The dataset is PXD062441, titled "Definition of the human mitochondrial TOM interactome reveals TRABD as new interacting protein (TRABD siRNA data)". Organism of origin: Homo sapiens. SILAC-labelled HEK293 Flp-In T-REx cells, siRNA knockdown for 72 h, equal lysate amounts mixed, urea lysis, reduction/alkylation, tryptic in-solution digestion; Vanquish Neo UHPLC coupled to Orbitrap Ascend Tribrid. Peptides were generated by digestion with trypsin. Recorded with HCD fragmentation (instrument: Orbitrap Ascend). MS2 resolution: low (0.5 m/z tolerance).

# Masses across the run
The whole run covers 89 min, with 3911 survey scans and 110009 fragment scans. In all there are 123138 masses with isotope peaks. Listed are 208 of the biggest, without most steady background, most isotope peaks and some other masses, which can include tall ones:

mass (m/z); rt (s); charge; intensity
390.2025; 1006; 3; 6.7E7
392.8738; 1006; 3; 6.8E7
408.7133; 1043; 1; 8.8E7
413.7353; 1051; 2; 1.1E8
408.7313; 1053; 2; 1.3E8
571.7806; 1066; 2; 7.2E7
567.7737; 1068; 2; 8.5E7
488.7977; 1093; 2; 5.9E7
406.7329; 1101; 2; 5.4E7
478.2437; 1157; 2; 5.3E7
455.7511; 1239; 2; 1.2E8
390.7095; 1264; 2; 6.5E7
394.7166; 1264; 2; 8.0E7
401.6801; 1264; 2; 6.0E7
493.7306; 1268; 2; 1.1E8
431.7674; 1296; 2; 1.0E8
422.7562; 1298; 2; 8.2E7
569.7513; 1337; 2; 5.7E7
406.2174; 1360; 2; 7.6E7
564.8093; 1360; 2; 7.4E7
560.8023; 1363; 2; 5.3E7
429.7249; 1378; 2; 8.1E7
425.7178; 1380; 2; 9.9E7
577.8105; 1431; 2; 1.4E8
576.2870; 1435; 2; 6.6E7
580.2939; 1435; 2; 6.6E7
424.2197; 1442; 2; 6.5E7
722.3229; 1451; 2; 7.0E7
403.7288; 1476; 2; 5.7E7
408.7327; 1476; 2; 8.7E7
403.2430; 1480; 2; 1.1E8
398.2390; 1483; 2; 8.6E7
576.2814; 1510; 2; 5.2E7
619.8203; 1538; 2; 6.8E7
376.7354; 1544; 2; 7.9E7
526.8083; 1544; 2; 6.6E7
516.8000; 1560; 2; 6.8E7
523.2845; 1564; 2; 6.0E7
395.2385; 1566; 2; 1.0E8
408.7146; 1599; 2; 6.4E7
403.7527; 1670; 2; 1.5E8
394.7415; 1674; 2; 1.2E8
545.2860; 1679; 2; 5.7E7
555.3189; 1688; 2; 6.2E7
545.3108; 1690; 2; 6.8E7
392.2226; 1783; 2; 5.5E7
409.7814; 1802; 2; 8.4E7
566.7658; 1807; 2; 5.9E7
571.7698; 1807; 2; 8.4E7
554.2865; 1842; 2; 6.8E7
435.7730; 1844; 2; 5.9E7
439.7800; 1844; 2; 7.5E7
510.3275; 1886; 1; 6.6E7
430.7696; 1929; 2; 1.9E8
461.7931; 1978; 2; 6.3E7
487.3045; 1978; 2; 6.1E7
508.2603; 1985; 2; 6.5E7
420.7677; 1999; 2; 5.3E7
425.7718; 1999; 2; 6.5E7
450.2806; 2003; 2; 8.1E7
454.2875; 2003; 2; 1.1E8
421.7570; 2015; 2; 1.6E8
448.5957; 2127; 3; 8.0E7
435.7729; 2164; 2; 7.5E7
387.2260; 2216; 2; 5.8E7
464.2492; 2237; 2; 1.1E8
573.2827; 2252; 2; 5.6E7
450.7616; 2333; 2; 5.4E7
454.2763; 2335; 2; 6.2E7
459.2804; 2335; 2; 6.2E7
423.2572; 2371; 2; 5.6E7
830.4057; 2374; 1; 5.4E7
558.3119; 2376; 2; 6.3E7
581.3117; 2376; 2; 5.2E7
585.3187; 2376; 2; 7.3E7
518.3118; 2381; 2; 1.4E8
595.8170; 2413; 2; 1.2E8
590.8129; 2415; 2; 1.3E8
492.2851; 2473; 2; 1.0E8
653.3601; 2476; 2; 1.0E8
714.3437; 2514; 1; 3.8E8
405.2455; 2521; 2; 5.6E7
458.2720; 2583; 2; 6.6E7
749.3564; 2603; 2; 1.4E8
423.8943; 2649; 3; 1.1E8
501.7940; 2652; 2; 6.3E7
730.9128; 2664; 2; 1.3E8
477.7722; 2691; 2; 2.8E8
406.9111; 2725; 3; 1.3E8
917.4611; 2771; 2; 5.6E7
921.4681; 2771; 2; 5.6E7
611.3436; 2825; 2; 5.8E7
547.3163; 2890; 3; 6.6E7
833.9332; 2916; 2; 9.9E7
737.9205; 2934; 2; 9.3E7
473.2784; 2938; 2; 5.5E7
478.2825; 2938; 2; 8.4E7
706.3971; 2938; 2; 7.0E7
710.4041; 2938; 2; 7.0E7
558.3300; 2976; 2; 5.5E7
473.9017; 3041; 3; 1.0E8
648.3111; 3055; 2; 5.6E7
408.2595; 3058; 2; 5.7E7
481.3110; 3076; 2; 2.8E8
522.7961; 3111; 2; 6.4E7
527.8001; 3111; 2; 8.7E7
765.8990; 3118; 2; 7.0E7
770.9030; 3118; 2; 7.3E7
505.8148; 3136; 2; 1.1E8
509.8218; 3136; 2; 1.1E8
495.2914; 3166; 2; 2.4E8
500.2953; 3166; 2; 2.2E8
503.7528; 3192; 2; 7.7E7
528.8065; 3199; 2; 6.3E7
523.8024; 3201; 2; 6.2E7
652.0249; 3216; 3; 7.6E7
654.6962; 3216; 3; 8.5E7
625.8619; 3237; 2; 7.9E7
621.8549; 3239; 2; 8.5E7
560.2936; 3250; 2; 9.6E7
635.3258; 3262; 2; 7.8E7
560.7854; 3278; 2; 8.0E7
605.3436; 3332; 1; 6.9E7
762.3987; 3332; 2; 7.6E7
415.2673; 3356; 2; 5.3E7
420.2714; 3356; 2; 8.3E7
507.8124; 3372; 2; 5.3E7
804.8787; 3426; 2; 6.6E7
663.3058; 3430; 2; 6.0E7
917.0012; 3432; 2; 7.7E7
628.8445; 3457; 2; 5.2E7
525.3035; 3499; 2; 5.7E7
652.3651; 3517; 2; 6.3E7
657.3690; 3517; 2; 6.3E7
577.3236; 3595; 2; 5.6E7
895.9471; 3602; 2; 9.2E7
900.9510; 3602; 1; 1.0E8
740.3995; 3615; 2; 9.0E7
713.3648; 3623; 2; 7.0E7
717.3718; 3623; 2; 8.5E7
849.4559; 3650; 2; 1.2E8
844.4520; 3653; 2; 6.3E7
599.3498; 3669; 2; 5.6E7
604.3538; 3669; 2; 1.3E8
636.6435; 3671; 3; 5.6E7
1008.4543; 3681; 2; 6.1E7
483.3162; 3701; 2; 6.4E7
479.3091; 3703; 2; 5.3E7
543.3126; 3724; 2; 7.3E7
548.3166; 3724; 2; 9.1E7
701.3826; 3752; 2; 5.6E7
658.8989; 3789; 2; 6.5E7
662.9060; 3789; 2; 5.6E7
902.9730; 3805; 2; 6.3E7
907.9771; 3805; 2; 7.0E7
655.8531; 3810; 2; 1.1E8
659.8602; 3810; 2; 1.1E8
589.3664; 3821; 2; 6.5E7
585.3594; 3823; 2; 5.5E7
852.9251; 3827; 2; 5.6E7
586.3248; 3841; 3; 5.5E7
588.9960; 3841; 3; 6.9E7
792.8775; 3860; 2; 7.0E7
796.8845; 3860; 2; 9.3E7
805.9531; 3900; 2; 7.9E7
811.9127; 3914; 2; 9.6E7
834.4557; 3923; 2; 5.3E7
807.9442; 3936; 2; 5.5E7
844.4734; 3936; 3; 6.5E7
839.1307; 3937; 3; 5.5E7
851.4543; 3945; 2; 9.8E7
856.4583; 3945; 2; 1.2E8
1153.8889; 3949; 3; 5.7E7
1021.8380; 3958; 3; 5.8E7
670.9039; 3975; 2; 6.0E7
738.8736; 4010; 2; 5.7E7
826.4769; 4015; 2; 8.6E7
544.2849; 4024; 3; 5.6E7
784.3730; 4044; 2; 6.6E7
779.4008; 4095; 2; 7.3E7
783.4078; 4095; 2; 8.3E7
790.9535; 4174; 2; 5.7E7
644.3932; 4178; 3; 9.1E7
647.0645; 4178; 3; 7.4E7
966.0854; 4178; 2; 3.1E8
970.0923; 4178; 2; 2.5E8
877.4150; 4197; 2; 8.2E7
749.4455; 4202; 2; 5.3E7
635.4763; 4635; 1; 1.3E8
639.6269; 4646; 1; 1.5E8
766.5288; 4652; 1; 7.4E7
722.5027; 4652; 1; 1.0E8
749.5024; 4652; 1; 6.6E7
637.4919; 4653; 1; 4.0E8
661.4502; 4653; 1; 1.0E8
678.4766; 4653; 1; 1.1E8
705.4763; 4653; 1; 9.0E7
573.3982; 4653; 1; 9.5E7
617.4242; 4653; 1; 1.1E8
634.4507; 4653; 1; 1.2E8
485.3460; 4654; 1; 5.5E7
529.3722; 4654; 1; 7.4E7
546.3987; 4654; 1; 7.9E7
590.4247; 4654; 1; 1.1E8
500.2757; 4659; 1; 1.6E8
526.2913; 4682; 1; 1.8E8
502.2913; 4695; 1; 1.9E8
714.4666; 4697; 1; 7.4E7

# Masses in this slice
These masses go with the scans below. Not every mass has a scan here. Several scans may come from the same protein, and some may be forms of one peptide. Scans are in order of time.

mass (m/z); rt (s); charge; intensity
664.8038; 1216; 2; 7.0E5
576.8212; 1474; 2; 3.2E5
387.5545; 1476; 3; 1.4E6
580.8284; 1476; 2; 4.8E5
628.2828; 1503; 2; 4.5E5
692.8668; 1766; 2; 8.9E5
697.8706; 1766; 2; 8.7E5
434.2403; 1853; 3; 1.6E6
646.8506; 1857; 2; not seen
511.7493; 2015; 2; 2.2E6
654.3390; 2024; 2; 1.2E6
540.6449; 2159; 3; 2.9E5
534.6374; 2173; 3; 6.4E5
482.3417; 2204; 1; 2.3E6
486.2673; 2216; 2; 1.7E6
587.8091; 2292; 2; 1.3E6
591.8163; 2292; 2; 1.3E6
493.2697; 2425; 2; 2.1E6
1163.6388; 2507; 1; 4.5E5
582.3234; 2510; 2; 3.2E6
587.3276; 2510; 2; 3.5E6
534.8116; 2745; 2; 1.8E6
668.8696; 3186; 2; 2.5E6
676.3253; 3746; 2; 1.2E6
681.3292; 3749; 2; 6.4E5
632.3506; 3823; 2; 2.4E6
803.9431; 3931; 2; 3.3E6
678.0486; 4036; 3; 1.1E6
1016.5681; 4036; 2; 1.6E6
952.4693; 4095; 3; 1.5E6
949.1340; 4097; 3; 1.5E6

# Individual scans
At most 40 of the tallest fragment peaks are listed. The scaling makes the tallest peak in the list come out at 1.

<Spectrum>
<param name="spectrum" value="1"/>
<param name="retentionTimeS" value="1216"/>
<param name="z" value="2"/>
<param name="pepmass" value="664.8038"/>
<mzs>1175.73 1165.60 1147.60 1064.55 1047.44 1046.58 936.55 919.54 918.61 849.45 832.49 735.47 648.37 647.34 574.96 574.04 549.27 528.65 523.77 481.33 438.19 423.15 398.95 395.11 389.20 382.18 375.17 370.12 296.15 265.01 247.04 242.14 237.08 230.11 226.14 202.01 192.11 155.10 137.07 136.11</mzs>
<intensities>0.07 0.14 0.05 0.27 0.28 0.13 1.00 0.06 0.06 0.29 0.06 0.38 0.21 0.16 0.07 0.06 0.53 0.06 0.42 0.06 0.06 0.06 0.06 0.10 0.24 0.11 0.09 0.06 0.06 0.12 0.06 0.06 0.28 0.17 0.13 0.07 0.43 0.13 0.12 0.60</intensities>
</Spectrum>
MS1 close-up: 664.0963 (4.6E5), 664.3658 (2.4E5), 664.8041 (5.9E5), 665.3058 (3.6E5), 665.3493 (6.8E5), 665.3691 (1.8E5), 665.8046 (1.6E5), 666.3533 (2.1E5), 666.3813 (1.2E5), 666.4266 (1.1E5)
Best hit: YTQSNSVC(+57.02)YAK(+8.01), probability 99%
Source protein: Bifunctional purine biosynthesis protein ATIC (ATIC, P31939)
Ions assigned:
y1 155.10
y2 226.14
a2 237.08
b2-H2O 247.04
b2 265.01
b3-H2O 375.17
y3 389.20
y9-H2O++ 523.77
y4 549.27
y5 648.37
y6 735.47
y7-NH3 832.49
y7 849.45
y8-H2O 918.61
y8-NH3 919.54
y8 936.55
y9-H2O 1046.58
y9-NH3 1047.44
y9 1064.55
y10-H2O 1147.60
y10 1165.60

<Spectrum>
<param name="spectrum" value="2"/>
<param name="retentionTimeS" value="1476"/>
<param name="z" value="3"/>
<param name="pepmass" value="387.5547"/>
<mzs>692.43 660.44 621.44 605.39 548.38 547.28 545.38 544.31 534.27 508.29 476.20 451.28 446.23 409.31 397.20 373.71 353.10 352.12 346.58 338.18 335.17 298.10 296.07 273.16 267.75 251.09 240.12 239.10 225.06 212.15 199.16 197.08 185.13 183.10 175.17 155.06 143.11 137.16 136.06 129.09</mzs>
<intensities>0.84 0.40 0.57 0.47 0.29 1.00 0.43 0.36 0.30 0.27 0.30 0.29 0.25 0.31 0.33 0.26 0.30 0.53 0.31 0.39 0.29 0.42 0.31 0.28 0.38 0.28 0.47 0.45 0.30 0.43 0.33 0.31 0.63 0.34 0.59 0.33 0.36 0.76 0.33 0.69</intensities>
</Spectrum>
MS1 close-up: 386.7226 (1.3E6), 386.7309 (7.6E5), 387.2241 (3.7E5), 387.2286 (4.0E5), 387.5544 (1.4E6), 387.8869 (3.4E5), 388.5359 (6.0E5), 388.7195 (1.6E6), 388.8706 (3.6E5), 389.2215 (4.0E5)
Best hit: QQLVASHLEK(+8.01), probability 99%
Source protein: Dynactin subunit 2 (DCTN2, Q13561)
Ions assigned:
y1-H2O 137.16
y1 155.06
y6++ 346.58
b7-H2O++ 373.71
y3 397.20
b4-H2O 451.28
y9-NH3++ or y9-H2O++ 508.29
y4 534.27
y5 621.44
y6 692.43

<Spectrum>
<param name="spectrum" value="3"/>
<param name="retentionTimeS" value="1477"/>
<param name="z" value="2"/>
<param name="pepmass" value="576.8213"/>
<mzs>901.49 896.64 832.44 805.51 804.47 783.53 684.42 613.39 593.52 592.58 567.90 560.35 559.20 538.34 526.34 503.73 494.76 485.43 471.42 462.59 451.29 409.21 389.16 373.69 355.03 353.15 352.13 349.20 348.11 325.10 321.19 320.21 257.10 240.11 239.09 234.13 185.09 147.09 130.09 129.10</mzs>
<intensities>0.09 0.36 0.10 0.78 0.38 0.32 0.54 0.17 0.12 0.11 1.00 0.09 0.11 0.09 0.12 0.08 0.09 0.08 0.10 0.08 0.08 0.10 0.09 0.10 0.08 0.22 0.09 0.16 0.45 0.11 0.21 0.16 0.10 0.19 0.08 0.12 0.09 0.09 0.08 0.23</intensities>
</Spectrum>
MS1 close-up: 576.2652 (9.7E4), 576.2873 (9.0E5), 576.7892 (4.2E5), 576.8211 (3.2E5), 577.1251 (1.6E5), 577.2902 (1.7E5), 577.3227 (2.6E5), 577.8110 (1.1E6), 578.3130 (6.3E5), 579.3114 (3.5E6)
Compared with scan 2, the neutral mass is about 8.01 Da lighter. Shifted by that mass: that scan's y1 to 147.09, y3 to 389.16, y4 to 526.34, y5 to 613.39, y6 to 684.42.
Best hit: QQLVASHLEK, probability 99%
Source protein: Dynactin subunit 2 (DCTN2, Q13561)
Ions assigned:
y1-H2O 129.10
y1 147.09
b2-H2O 239.09
b2-NH3 240.11
b2 257.10
b3-NH3 353.15
y3 389.16
b4-H2O 451.29
y4 526.34
parent-H2O++ 567.90
y5 613.39
y6 684.42
y7 783.53
y8 896.64

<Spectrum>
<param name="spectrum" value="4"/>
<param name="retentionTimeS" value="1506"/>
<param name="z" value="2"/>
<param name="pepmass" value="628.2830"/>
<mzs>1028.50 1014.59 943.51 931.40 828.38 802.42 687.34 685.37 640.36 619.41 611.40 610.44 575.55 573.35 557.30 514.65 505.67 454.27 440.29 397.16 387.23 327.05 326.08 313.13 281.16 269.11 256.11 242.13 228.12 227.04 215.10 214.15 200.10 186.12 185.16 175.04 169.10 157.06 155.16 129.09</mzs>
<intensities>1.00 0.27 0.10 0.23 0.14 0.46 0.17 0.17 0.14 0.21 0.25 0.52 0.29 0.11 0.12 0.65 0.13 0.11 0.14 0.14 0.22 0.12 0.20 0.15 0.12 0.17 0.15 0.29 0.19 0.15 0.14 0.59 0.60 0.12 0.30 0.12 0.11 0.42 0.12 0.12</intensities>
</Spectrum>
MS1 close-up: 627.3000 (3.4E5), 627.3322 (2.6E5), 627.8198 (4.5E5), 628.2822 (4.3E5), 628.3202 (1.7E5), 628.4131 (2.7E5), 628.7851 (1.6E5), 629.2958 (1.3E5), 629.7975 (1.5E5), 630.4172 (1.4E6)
Best hit: NIPEDNADMAR(+10.01), probability 99%
Source protein: Bifunctional purine biosynthesis protein ATIC (ATIC, P31939)
Ions assigned:
y1 185.16
a2 200.10
b2 228.12
y2 256.11
y3 387.23
b4 454.27
y9++ 514.65
y5 573.35
parent-H2O++ 619.41
y6 687.34
y7 802.42
y8 931.40
y9 1028.50

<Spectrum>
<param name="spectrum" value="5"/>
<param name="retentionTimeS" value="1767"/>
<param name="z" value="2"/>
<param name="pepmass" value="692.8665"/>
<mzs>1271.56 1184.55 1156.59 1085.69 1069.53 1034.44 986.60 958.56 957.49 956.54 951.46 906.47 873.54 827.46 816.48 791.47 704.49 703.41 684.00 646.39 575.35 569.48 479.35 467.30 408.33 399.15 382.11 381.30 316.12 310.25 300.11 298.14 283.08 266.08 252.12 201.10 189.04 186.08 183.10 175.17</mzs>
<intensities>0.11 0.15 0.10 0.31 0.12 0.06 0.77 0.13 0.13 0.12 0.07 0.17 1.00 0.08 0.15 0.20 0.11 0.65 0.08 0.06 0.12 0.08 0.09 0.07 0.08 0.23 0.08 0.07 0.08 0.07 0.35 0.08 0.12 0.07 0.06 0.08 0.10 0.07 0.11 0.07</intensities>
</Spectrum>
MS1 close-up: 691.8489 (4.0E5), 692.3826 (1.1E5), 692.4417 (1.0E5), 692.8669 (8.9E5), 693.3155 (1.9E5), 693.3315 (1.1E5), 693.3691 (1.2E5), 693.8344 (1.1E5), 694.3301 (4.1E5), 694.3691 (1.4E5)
Best hit: NGQVIGIGAGQQSR, probability 99%
Source protein: Bifunctional purine biosynthesis protein ATIC (ATIC, P31939)
Ions assigned:
y1 175.17
b3-NH3 283.08
b3 300.11
b4-H2O 381.30
b4-NH3 382.11
b4 399.15
b6 569.48
y5 575.35
y6 646.39
parent-H2O++ 684.00
y7 703.41
y7 isotope 704.49
y8 816.48
y9 873.54
y10 986.60
y11 1085.69

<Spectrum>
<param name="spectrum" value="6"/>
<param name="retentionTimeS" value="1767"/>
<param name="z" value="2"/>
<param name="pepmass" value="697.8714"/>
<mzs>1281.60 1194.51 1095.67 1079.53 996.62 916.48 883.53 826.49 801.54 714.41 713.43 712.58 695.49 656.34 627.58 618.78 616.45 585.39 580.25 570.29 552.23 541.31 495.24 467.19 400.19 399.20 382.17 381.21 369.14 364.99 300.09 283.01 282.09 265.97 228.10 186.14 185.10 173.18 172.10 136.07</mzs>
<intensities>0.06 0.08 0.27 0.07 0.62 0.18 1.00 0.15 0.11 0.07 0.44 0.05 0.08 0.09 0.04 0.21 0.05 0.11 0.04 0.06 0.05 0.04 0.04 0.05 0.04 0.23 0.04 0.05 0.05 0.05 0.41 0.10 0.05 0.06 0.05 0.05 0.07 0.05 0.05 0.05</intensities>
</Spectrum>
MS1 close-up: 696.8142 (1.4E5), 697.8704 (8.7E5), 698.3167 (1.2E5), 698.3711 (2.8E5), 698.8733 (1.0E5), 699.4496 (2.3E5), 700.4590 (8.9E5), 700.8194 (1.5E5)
Compared with scan 5, this peptide measures about 10.01 Da heavier. The peaks in common include that scan's b3 and b4. Moved by the same mass: that scan's y1 to 185.10, y5 to 585.39, y6 to 656.34, y7 to 713.43, y8 to 826.49.
Best hit: NGQVIGIGAGQQSR(+10.01), probability 99%
Source protein: Bifunctional purine biosynthesis protein ATIC (ATIC, P31939)
Ions assigned:
b2 172.10
y1 185.10
b3-H2O 282.09
b3-NH3 283.01
b3 300.09
b4-H2O 381.21
b4 399.20
b5-NH3 495.24
a6 541.31
b6-NH3 552.23
y5 585.39
y6 656.34
y7-H2O 695.49
y7 713.43
y7 isotope 714.41
y8 826.49
y9 883.53
y10 996.62
y11 1095.67

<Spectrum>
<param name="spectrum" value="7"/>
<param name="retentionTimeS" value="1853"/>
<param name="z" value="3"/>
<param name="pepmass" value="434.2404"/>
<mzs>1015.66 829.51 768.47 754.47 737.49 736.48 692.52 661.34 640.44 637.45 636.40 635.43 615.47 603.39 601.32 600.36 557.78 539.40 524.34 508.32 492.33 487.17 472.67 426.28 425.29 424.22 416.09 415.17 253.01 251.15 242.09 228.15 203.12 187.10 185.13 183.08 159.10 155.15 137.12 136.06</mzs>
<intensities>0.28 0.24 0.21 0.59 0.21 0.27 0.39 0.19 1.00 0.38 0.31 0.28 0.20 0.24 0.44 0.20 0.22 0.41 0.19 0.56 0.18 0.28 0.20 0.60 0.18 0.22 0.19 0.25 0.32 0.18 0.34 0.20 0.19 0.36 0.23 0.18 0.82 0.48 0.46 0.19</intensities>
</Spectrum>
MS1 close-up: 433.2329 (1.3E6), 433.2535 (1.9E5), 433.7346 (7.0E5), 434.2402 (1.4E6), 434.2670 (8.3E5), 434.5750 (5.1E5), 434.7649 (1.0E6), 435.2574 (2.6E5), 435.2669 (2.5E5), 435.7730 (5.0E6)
Best hit: VSVADHSLHLSK(+8.01), probability 99%
Source protein: Peroxiredoxin-4 (PRDX4, Q13162)
Ions assigned:
y1-H2O 137.12
y1 155.15
a2 159.10
b2 187.10
y2 242.09
y7++ 415.17
y8++ 472.67
y4 492.33
y9++ 508.32
y10++ 557.78
y11++ 601.32
y6 692.52
y7 829.51
y9 1015.66

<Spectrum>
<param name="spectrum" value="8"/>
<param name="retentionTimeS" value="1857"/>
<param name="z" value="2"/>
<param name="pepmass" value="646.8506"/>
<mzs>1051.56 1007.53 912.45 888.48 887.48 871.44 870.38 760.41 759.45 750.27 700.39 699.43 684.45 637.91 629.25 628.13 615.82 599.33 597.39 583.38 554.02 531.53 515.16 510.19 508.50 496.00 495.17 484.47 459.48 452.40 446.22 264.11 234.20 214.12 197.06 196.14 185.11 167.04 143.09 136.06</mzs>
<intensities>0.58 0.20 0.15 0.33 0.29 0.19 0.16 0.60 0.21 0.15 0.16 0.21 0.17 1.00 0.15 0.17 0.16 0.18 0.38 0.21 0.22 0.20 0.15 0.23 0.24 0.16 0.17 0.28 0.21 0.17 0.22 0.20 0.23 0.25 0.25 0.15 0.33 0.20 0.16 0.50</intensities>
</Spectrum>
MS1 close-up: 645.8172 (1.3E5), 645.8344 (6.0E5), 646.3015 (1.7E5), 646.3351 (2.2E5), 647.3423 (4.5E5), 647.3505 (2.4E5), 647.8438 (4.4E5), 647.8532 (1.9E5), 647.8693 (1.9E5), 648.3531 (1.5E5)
Against scan 7, this peptide measures about 8.01 Da lighter. Shifted by that mass, divided by the ion's charge: that scan's y2 to 234.20, y4 to 484.47, y6 to 684.45, y9 to 1007.53, y10++ to 554.02.
Best hit: VSVADHSLHLSK, probability 99%
Source protein: Peroxiredoxin-4 (PRDX4, Q13162)
Ions assigned:
y2 234.20
y4 484.47
y10++ 554.02
y5 597.39
parent-H2O++ 637.91
y6 684.45
y9 1007.53

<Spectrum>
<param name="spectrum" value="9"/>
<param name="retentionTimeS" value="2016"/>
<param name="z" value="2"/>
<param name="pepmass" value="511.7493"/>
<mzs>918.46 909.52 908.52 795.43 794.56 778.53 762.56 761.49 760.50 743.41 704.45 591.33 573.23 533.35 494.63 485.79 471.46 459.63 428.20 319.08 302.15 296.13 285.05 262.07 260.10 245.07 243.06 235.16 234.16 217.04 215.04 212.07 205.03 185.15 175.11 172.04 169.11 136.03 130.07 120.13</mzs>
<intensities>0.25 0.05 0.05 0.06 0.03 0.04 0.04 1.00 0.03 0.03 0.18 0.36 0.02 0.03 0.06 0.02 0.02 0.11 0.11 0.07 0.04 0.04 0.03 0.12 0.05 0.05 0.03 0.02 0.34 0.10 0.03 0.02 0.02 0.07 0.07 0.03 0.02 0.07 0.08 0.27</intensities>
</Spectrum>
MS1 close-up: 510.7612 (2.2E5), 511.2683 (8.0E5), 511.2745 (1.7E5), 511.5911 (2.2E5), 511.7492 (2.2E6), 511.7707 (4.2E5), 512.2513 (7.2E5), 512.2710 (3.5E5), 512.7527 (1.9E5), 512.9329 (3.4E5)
Best hit: NFGLYNER(+10.01), probability 99%
Source protein: Aspartate aminotransferase, cytoplasmic (GOT1, P17174)
Ions assigned:
imm(F) 120.13
imm(Y) 136.03
y1 185.15
a2 234.16
b2-NH3 245.07
b2 262.07
b3-NH3 302.15
b3 319.08
y3 428.20
y4-H2O 573.23
y4 591.33
y5 704.45
y6-H2O 743.41
y6 761.49
y6 isotope 762.56
y7 908.52

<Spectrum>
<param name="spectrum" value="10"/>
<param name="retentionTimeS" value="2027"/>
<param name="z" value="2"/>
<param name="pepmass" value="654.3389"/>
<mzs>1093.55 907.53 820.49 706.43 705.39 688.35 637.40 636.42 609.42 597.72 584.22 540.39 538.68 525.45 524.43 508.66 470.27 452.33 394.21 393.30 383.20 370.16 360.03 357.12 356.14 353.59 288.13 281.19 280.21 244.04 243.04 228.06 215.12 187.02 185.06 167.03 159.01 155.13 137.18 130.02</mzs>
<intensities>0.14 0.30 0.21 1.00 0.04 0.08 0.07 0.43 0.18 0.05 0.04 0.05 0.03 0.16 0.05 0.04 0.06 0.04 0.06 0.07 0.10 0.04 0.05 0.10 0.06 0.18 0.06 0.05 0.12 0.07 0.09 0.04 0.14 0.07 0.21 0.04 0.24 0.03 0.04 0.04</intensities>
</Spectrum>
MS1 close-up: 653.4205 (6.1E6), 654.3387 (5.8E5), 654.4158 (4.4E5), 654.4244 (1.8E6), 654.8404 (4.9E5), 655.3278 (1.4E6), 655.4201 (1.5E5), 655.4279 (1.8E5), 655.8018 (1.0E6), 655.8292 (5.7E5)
Best hit: ITWSNPPAQGAR(+10.01), probability 99%
Source protein: Aspartate aminotransferase, cytoplasmic (GOT1, P17174)
Ions assigned:
imm(W) 159.01
y1 185.06
b2 215.12
y7++ 353.59
b3-H2O 383.20
b4-H2O 470.27
b5-H2O 584.22
y6 609.42
y7 706.43
y8 820.49
y9 907.53
y10 1093.55

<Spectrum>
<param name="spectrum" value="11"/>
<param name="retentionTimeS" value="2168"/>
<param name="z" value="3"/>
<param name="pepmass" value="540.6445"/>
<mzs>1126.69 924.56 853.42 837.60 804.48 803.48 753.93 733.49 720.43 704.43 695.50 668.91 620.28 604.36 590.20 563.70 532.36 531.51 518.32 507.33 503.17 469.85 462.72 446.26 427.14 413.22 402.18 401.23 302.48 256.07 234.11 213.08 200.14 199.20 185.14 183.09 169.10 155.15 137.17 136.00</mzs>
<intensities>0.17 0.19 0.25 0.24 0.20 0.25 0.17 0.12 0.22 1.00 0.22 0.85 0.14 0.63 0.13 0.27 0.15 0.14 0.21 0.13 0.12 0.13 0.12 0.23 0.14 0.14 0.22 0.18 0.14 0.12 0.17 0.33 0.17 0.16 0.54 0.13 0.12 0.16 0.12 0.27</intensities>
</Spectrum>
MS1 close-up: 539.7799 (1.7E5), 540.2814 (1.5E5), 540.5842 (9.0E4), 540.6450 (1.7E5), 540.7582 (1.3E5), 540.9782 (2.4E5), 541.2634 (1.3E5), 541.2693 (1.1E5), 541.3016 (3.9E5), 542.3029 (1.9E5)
Best hit: IVAPISDSPK(+8.01)PPPQR(+10.01), probability 99%
Source protein: 6-phosphogluconolactonase (PGLS, O95336)
Ions assigned:
y1 185.14
b2 213.08
y8++ 462.72
y14+++ 503.17
y4 507.33
y10++ 563.70
y5 604.36
y11++ 620.28
y12++ 668.91
y13-H2O++ 695.50
y13++ 704.43
y14++ 753.93
y7 837.60
y8 924.56
y10 1126.69

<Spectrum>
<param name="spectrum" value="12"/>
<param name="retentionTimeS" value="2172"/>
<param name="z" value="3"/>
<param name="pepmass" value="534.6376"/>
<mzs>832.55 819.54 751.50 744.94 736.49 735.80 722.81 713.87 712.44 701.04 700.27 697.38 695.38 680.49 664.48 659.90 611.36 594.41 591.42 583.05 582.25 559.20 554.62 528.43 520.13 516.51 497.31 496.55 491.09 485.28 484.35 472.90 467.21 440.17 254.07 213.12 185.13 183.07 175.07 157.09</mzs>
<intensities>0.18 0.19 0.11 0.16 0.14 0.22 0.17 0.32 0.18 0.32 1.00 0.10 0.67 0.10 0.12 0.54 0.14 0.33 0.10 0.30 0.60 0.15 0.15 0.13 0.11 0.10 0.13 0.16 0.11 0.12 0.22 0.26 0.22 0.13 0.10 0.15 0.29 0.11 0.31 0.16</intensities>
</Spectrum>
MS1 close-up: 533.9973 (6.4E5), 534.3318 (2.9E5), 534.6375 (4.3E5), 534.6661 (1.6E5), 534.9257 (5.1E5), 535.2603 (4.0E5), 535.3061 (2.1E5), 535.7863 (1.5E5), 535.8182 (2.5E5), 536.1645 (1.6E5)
Compared with scan 11, the neutral mass is about 18.02 Da lighter. The peaks in common include scan 11's b2. Shifted by that mass, divided by the ion's charge: that scan's y7 to 819.54, y11++ to 611.36, y12++ to 659.90, y13++ to 695.38, y14++ to 744.94.
Best hit: IVAPISDSPKPPPQR, probability 99%
Source protein: 6-phosphogluconolactonase (PGLS, O95336)
Ions assigned:
y1-H2O 157.09
y1 175.07
a2 185.13
b2 213.12
y5 594.41
y11++ 611.36
y12++ 659.90
y13++ 695.38
y14++ 744.94
y7 819.54

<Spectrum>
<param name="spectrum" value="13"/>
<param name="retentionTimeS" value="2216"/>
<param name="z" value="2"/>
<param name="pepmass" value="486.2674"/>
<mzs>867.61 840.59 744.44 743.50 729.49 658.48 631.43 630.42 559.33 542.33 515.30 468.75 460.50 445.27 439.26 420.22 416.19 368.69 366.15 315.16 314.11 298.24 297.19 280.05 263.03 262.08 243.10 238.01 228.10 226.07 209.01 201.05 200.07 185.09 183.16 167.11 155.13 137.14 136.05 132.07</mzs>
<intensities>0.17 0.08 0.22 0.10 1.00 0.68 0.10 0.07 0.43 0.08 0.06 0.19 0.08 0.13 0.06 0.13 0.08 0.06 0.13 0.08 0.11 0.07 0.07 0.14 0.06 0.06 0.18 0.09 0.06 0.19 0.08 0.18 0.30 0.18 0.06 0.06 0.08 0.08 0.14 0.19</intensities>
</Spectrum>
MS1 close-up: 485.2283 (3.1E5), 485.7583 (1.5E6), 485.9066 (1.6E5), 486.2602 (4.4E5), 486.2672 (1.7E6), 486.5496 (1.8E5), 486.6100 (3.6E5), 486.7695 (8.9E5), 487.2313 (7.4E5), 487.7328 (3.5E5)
Best hit: NQAVNFLR(+10.01), probability 99%
Source protein: Charged multivesicular body protein 1b (CHMP1B, Q7LBR1)
Ions assigned:
y1-H2O 167.11
y1 185.09
b2-NH3 226.07
b2 243.10
b3-NH3 297.19
y2 298.24
b3 314.11
y3 445.27
y4-NH3 542.33
y4 559.33
y5 658.48
y6 729.49

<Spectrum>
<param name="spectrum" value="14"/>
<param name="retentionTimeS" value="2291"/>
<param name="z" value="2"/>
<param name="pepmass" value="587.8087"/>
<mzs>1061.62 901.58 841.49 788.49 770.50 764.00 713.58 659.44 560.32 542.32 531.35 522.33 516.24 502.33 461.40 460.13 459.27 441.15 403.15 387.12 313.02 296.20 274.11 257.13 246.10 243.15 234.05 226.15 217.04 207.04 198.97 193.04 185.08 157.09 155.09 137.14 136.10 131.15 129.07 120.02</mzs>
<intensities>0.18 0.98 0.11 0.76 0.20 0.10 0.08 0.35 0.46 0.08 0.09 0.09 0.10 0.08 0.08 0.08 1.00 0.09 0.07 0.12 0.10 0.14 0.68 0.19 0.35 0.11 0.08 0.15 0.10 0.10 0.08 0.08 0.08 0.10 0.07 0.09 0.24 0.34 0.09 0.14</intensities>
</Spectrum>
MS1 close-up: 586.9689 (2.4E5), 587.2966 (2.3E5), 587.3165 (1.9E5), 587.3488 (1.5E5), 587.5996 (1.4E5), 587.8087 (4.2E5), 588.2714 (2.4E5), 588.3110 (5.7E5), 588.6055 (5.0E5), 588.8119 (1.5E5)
Best hit: LC(+57.02)IEVTPQSK, probability 99%
Source protein: ATP-binding cassette sub-family E member 1 (ABCE1, P61221)
Ions assigned:
y1-H2O 129.07
y2-NH3 217.04
y2 234.05
a2 246.10
b2 274.11
b3 387.12
y4-H2O 441.15
y4 459.27
y4 isotope 460.13
b4 516.24
y9-H2O++ 522.33
y9++ 531.35
y5-H2O 542.32
y5 560.32
y6 659.44
y7-H2O 770.50
y7 788.49
y8 901.58
y9 1061.62

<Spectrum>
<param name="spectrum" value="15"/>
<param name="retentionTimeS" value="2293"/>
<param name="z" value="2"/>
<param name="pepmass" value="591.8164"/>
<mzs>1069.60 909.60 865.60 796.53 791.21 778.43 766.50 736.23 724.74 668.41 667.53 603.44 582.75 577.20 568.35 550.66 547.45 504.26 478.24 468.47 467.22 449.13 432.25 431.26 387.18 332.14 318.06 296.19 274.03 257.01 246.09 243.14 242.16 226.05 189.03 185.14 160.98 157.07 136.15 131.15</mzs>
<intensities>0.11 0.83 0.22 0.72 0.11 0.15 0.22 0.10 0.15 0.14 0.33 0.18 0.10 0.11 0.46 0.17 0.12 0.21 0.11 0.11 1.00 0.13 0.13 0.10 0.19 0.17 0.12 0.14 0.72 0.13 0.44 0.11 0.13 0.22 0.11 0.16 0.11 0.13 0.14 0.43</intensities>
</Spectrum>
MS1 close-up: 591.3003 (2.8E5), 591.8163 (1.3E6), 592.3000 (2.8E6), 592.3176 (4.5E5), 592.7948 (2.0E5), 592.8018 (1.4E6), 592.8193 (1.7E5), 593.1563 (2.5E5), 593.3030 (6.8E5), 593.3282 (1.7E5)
Relative to scan 14, this peptide measures about 8.02 Da heavier. The peaks in common include scan 14's b2 and b3. Shifted by that mass: scan 14's y2 to 242.16, y4 to 467.22, y5 to 568.35, y6 to 667.53, y7 to 796.53.
Best hit: LC(+57.02)IEVTPQSK(+8.01), probability 99%
Source protein: ATP-binding cassette sub-family E member 1 (ABCE1, P61221)
Ions assigned:
y2 242.16
a2 246.09
b2 274.03
b3 387.18
y4 467.22
y5 568.35
parent-H2O++ 582.75
y6 667.53
y6 isotope 668.41
y7-H2O 778.43
y7 796.53
y8 909.60
y9 1069.60

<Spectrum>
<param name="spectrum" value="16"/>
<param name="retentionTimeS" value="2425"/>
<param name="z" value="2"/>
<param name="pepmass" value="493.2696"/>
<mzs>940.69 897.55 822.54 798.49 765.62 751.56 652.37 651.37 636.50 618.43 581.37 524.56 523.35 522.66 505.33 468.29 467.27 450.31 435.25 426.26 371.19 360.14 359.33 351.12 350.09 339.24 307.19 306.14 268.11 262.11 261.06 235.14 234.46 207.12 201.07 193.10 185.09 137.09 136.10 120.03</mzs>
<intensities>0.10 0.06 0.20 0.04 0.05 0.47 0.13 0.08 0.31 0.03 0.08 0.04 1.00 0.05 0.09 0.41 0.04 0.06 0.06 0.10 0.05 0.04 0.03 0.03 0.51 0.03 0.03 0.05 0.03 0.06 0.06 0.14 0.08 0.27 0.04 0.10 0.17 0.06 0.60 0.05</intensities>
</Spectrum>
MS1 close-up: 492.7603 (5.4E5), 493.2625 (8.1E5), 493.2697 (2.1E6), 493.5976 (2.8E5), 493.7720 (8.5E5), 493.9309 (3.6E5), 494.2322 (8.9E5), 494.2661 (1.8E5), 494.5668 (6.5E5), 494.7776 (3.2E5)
Best hit: YADLPGIAR(+10.01), probability 99%
Source protein: Dynactin subunit 2 (DCTN2, Q13561)
Ions assigned:
y1 185.09
a2 207.12
b2 235.14
y5++ 262.11
b3 350.09
b3 isotope 351.12
y4 426.26
a4 435.25
y5-H2O 505.33
y5 523.35
y6-H2O 618.43
y6 636.50
y7 751.56
y8 822.54

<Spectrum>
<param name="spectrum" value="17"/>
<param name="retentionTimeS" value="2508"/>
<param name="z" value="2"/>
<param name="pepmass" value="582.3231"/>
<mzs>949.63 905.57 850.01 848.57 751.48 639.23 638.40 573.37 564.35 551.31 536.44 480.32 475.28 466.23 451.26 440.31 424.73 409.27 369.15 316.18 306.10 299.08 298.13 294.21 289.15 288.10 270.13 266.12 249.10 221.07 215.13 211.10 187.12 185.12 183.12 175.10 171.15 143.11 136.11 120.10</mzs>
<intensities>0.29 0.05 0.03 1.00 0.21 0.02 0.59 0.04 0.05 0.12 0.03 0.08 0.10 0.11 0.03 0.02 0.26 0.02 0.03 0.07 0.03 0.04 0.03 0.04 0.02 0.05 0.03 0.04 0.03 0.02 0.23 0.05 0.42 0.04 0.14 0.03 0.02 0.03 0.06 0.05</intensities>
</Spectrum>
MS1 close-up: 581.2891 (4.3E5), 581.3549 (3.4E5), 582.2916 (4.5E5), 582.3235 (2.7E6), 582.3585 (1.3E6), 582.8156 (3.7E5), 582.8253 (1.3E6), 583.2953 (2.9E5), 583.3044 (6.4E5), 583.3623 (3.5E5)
Best hit: TLTPISAAYAR, probability 99%
Source protein: Bifunctional purine biosynthesis protein ATIC (ATIC, P31939)
Ions assigned:
imm(Y) 136.11
y1 175.10
a2 187.12
b2 215.13
b3 316.18
y3 409.27
y8++ 424.73
y9-H2O++ 466.23
y9++ 475.28
y4 480.32
y5 551.31
parent-H2O++ 573.37
y6 638.40
y6 isotope 639.23
y7 751.48
y8 848.57
y9 949.63

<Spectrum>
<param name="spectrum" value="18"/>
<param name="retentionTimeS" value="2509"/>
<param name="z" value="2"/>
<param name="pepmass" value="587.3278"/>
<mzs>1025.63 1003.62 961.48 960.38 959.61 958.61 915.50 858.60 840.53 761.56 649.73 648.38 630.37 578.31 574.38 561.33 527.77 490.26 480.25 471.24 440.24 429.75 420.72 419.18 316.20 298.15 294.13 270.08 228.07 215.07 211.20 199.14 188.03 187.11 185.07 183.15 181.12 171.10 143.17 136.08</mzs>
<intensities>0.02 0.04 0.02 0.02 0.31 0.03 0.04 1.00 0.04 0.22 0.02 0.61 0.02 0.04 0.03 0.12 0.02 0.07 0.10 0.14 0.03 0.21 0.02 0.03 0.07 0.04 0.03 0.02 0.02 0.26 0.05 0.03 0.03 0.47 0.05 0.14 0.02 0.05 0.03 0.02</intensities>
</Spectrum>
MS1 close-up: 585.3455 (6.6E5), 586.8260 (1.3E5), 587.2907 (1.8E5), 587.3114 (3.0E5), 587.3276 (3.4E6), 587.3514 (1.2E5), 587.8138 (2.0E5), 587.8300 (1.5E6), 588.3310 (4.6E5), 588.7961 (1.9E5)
Compared with scan 17, the neutral mass is about 10.01 Da heavier. Shared peaks include that scan's b2 and b3. Moved by the same mass: scan 17's y1 to 185.07, y3 to 419.18, y4 to 490.26, y5 to 561.33, y6 to 648.38.
Best hit: TLTPISAAYAR(+10.01), probability 99%
Source protein: Bifunctional purine biosynthesis protein ATIC (ATIC, P31939)
Ions assigned:
imm(Y) 136.08
y1 185.07
a2 187.11
b2 215.07
b3-H2O 298.15
b3 316.20
y3 419.18
y8++ 429.75
y9-H2O++ 471.24
y9++ 480.25
y4 490.26
y5 561.33
parent-H2O++ 578.31
y6-H2O 630.37
y6 648.38
y7 761.56
y8-H2O 840.53
y8 858.60
y9 959.61
a10 961.48

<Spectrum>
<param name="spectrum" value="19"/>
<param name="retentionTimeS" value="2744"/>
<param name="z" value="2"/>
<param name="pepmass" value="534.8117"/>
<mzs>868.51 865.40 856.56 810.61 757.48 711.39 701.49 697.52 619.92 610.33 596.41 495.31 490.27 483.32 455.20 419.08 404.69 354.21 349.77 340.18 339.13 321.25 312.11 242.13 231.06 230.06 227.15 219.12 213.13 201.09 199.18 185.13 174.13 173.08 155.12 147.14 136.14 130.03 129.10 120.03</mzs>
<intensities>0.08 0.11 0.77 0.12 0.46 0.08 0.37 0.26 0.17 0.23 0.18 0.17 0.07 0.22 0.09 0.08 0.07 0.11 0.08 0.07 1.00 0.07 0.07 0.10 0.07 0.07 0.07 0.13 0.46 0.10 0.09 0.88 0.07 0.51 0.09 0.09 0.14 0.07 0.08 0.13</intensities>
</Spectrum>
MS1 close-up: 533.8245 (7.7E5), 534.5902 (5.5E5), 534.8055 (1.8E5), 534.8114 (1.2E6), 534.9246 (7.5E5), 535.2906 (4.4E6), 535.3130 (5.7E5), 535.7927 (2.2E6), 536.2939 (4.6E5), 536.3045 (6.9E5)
Best hit: VIVFDGVPSK(+8.01), probability 99%
Source protein: ATP-binding cassette sub-family E member 1 (ABCE1, P61221)
Ions assigned:
imm(F) 120.03
y1 155.12
a2 185.13
b2 213.13
y2 242.13
b3 312.11
y3-H2O 321.25
y3 339.13
y5 495.31
y6 610.33
y7 757.48
y8 856.56

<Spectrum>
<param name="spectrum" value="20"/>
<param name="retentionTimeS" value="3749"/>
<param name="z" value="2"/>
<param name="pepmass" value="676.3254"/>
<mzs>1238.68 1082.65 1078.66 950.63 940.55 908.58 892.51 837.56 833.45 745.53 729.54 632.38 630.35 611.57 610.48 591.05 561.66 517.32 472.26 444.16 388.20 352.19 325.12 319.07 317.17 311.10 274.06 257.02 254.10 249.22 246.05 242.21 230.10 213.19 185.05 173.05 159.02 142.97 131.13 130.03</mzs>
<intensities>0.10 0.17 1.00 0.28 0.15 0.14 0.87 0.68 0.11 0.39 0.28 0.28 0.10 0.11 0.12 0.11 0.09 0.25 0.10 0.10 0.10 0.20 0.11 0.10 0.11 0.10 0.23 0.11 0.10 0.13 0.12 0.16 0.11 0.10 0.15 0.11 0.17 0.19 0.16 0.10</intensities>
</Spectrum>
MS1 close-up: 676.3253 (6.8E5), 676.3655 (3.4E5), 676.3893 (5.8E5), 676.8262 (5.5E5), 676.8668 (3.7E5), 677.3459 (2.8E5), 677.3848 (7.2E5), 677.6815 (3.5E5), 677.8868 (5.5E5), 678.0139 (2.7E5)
Best hit: LC(+57.02)WFLDEAAAR, probability 99%
Source protein: 6-phosphogluconolactonase (PGLS, O95336)
Ions assigned:
imm(W) 159.02
y2 or a2 246.05
b2 274.06
y3 317.17
y4 388.20
y5 517.32
y6 632.38
y7 745.53
y8 892.51
y9 1078.66
y10 1238.68

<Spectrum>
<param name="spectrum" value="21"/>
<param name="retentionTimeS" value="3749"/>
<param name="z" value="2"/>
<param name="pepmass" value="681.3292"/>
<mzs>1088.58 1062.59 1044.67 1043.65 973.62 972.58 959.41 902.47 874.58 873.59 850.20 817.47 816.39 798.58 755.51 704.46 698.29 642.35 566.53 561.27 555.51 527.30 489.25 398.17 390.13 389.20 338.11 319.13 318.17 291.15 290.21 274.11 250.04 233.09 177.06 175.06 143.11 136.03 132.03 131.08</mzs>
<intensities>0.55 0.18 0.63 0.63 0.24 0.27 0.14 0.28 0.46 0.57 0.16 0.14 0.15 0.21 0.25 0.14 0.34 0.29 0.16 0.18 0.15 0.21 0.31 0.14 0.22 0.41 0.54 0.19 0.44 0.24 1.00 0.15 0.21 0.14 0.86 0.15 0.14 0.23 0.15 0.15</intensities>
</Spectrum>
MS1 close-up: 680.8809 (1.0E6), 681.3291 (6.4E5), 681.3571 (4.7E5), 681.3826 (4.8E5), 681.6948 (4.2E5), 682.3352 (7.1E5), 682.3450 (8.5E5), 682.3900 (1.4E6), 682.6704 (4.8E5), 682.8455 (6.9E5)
Relative to scan 20, the neutral mass is about 10.01 Da heavier. The peaks in common include scan 20's b2. Moved by the same mass: that scan's y4 to 398.17, y5 to 527.30, y6 to 642.35, y7 to 755.51, y8 to 902.47.
Best hit: LC(+57.02)WFLDEAAAR(+10.01), probability 90%
Source protein: 6-phosphogluconolactonase (PGLS, O95336)
Ions assigned:
b2 274.11
y4 398.17
y5 527.30
y6 642.35
y7 755.51
y8 902.47
y9 1088.58

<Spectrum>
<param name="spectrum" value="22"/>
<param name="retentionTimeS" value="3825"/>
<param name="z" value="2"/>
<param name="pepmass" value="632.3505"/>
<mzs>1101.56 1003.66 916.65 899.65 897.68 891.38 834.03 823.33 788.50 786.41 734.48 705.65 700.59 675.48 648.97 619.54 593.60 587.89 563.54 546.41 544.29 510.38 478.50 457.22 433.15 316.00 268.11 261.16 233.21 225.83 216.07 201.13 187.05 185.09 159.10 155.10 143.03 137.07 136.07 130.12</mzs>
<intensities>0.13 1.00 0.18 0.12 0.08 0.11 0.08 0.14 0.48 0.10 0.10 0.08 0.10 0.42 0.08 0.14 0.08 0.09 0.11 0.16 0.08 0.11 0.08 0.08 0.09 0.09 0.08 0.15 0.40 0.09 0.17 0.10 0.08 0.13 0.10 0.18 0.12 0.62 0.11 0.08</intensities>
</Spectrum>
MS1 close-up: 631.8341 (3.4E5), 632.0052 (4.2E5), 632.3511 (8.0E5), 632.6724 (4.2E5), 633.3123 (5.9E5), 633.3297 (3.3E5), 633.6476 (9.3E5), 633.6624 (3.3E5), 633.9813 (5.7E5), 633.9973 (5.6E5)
Best hit: FLSQLEITFR(+10.01), probability 99%
Source protein: ATP-binding cassette sub-family E member 1 (ABCE1, P61221)
Ions assigned:
y1 185.09
a2 233.21
b2 261.16
y4 546.41
y5 675.48
y6 788.50
y7-NH3 899.65
y7 916.65
y8 1003.66

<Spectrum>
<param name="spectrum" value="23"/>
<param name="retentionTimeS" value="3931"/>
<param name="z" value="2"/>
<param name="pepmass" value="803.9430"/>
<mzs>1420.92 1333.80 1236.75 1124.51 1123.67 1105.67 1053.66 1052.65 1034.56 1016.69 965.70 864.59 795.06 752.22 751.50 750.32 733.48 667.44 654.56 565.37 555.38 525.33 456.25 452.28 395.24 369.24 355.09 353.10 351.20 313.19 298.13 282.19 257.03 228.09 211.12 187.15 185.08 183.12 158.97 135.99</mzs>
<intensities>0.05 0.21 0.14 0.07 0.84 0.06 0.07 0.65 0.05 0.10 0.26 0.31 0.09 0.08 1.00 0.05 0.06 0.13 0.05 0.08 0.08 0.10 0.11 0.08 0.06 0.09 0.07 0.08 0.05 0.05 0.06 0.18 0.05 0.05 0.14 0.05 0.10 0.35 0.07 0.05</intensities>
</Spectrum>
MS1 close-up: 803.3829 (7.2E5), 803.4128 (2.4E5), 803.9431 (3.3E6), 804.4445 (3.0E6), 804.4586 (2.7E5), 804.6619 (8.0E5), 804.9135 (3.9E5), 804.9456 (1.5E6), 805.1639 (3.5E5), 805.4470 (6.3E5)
Best hit: WSPIASTLPELVQR(+10.01), probability 99%
Source protein: Dynactin subunit 2 (DCTN2, Q13561)
Ions assigned:
y1 185.08
y2 313.19
b3-H2O 353.10
y3-NH3 395.24
a4 456.25
y4 525.33
b5 555.38
y5 654.56
y12++ 667.44
y6-H2O 733.48
y6 751.50
parent-H2O++ 795.06
y7 864.59
y8 965.70
y9-H2O 1034.56
y9 1052.65
y9 isotope 1053.66
y10-H2O 1105.67
y10 1123.67
y10 isotope 1124.51
y11 1236.75
y12 1333.80
y13 1420.92

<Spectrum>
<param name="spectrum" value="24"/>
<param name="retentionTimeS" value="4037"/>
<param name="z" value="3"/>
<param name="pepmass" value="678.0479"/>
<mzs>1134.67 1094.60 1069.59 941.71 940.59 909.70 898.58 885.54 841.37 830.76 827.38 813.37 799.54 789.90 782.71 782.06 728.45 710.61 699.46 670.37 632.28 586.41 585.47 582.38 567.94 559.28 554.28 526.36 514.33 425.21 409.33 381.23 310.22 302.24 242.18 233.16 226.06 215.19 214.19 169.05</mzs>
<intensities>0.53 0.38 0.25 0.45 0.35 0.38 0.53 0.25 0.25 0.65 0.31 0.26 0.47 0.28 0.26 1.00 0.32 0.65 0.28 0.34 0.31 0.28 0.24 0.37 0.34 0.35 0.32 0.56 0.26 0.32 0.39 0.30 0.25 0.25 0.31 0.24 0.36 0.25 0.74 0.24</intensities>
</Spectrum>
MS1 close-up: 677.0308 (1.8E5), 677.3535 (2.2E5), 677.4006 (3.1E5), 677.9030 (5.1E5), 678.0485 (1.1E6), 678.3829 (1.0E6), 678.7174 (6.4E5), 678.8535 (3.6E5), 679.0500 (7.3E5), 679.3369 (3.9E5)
Best hit: APPSVFAEVPQAQPVLVFK(+8.01), probability 90%
Source protein: Aspartate aminotransferase, cytoplasmic (GOT1, P17174)
Ions assigned:
y2 302.24
y4 514.33
y10++ 567.94
b7 670.37
y6 710.61
b8 799.54
b9 898.58
y8 909.70
y10 1134.67

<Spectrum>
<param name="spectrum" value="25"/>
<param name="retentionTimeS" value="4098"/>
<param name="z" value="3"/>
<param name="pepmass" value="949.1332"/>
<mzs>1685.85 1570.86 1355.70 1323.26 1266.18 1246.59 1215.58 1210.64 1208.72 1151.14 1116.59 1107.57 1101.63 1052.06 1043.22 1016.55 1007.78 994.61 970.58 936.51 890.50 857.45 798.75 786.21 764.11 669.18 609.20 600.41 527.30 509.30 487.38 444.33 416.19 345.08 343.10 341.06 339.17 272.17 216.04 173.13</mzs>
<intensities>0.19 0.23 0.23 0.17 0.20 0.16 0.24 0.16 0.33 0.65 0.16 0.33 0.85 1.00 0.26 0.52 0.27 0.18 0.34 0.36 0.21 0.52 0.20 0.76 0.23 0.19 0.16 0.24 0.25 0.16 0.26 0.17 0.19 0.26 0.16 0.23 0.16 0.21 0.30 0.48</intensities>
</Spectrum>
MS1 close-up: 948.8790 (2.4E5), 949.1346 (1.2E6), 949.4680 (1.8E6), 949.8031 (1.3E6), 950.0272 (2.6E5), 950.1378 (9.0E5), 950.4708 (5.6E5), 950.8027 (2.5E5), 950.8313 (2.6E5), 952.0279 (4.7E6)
Best hit: SINTEVVAC(+57.02)SVDSQFTHLAWINTPR, probability 99%
Source protein: Peroxiredoxin-4 (PRDX4, Q13162)
Ions assigned:
a2 173.13
y2 272.17
b4 416.19
y4 487.38
b5-H2O 527.30
y5 600.41
y13++ 786.21
y7 857.45
y16++ 936.51
y8 970.58
y17++ 1016.55
y18-H2O++ 1043.22
y18++ 1052.06
y19++ 1101.63
y9 1107.57
y20++ 1151.14
y10 1208.72
y21++ 1215.58
y22++ 1266.18
y23++ 1323.26
y11 1355.70
y13 1570.86
y14 1685.85

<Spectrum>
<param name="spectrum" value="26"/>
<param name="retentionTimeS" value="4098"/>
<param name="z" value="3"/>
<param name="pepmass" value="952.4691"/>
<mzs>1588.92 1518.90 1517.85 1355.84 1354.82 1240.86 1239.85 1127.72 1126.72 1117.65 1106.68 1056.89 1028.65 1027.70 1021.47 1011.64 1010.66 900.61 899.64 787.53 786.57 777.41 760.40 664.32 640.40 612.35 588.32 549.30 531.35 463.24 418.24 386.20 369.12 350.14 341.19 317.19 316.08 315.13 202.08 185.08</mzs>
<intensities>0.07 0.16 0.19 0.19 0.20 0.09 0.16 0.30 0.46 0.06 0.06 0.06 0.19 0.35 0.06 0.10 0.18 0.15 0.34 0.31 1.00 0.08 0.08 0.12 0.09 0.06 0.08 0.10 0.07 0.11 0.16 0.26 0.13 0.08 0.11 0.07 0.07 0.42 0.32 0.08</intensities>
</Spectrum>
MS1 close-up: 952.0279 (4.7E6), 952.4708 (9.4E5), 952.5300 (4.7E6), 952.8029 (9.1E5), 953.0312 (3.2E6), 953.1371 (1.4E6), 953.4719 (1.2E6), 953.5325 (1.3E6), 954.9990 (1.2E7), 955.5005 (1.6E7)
Best hit: SINTEVVAC(+57.02)SVDSQFTHLAWINTPR(+10.01), probability 30%
Source protein: Peroxiredoxin-4 (PRDX4, Q13162), if the peptide is right
Ions assigned:
y1 185.08
b3 315.13
b10++ 531.35
y18++ 1056.89
y19++ 1106.68
y9 1117.65

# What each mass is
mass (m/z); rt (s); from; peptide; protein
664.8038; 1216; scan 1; YTQSNSVC(+57.02)YAK(+8.01); ATIC
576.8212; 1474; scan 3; QQLVASHLEK; DCTN2
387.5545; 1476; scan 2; QQLVASHLEK(+8.01); DCTN2
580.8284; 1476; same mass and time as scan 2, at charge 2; QQLVASHLEK(+8.01); DCTN2
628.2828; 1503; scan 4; NIPEDNADMAR(+10.01); ATIC
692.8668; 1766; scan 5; NGQVIGIGAGQQSR; ATIC
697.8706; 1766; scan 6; NGQVIGIGAGQQSR(+10.01); ATIC
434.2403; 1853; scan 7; VSVADHSLHLSK(+8.01); PRDX4
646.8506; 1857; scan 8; VSVADHSLHLSK; PRDX4
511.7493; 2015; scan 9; NFGLYNER(+10.01); GOT1
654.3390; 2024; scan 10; ITWSNPPAQGAR(+10.01); GOT1
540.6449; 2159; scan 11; IVAPISDSPK(+8.01)PPPQR(+10.01); PGLS
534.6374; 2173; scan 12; IVAPISDSPKPPPQR; PGLS
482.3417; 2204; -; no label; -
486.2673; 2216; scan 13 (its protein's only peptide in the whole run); NQAVNFLR(+10.01); CHMP1B (rests on one peptide)
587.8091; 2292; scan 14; LC(+57.02)IEVTPQSK; ABCE1
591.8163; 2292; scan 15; LC(+57.02)IEVTPQSK(+8.01); ABCE1
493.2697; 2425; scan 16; YADLPGIAR(+10.01); DCTN2
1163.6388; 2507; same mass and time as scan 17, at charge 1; TLTPISAAYAR; ATIC
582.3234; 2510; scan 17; TLTPISAAYAR; ATIC
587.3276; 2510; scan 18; TLTPISAAYAR(+10.01); ATIC
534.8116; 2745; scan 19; VIVFDGVPSK(+8.01); ABCE1
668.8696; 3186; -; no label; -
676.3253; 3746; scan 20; LC(+57.02)WFLDEAAAR; PGLS
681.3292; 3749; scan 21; LC(+57.02)WFLDEAAAR(+10.01); PGLS
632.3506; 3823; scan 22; FLSQLEITFR(+10.01); ABCE1
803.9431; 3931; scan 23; WSPIASTLPELVQR(+10.01); DCTN2
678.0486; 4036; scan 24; APPSVFAEVPQAQPVLVFK(+8.01); GOT1
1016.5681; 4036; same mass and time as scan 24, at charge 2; APPSVFAEVPQAQPVLVFK(+8.01); GOT1
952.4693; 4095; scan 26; SINTEVVAC(+57.02)SVDSQFTHLAWINTPR(+10.01) (only a guess); PRDX4, if the peptide is right
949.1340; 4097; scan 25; SINTEVVAC(+57.02)SVDSQFTHLAWINTPR; PRDX4

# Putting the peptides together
- Scans 1, 4, 5, 6, 17 and 18: 4 peptides of Bifunctional purine biosynthesis protein ATIC (ATIC, P31939). These scans cover residues 80-90, 295-305 and 427-451 of its 592 residues.
- Scans 2, 3, 16 and 23: 3 peptides of Dynactin subunit 2 (DCTN2, Q13561). These scans cover residues 6-14, 147-156 and 319-332 of its 401 residues.
- Scans 7, 8 and 25: 2 peptides of Peroxiredoxin-4 (PRDX4, Q13162). These scans cover residues 67-78 and 140-164 of its 271 residues. Scan 26 may belong here too.
- Scans 9, 10 and 24: 3 peptides of Aspartate aminotransferase, cytoplasmic (GOT1, P17174). These scans cover residues 2-20, 260-267 and 294-305 of its 413 residues.
- Scans 11, 12, 20 and 21: 2 peptides of 6-phosphogluconolactonase (PGLS, O95336). These scans cover residues 171-185 and 236-246 of its 258 residues.
- Scans 14, 15, 19 and 22: 3 peptides of ATP-binding cassette sub-family E member 1 (ABCE1, P61221). These scans cover residues 37-46, 532-541 and 558-567 of its 599 residues.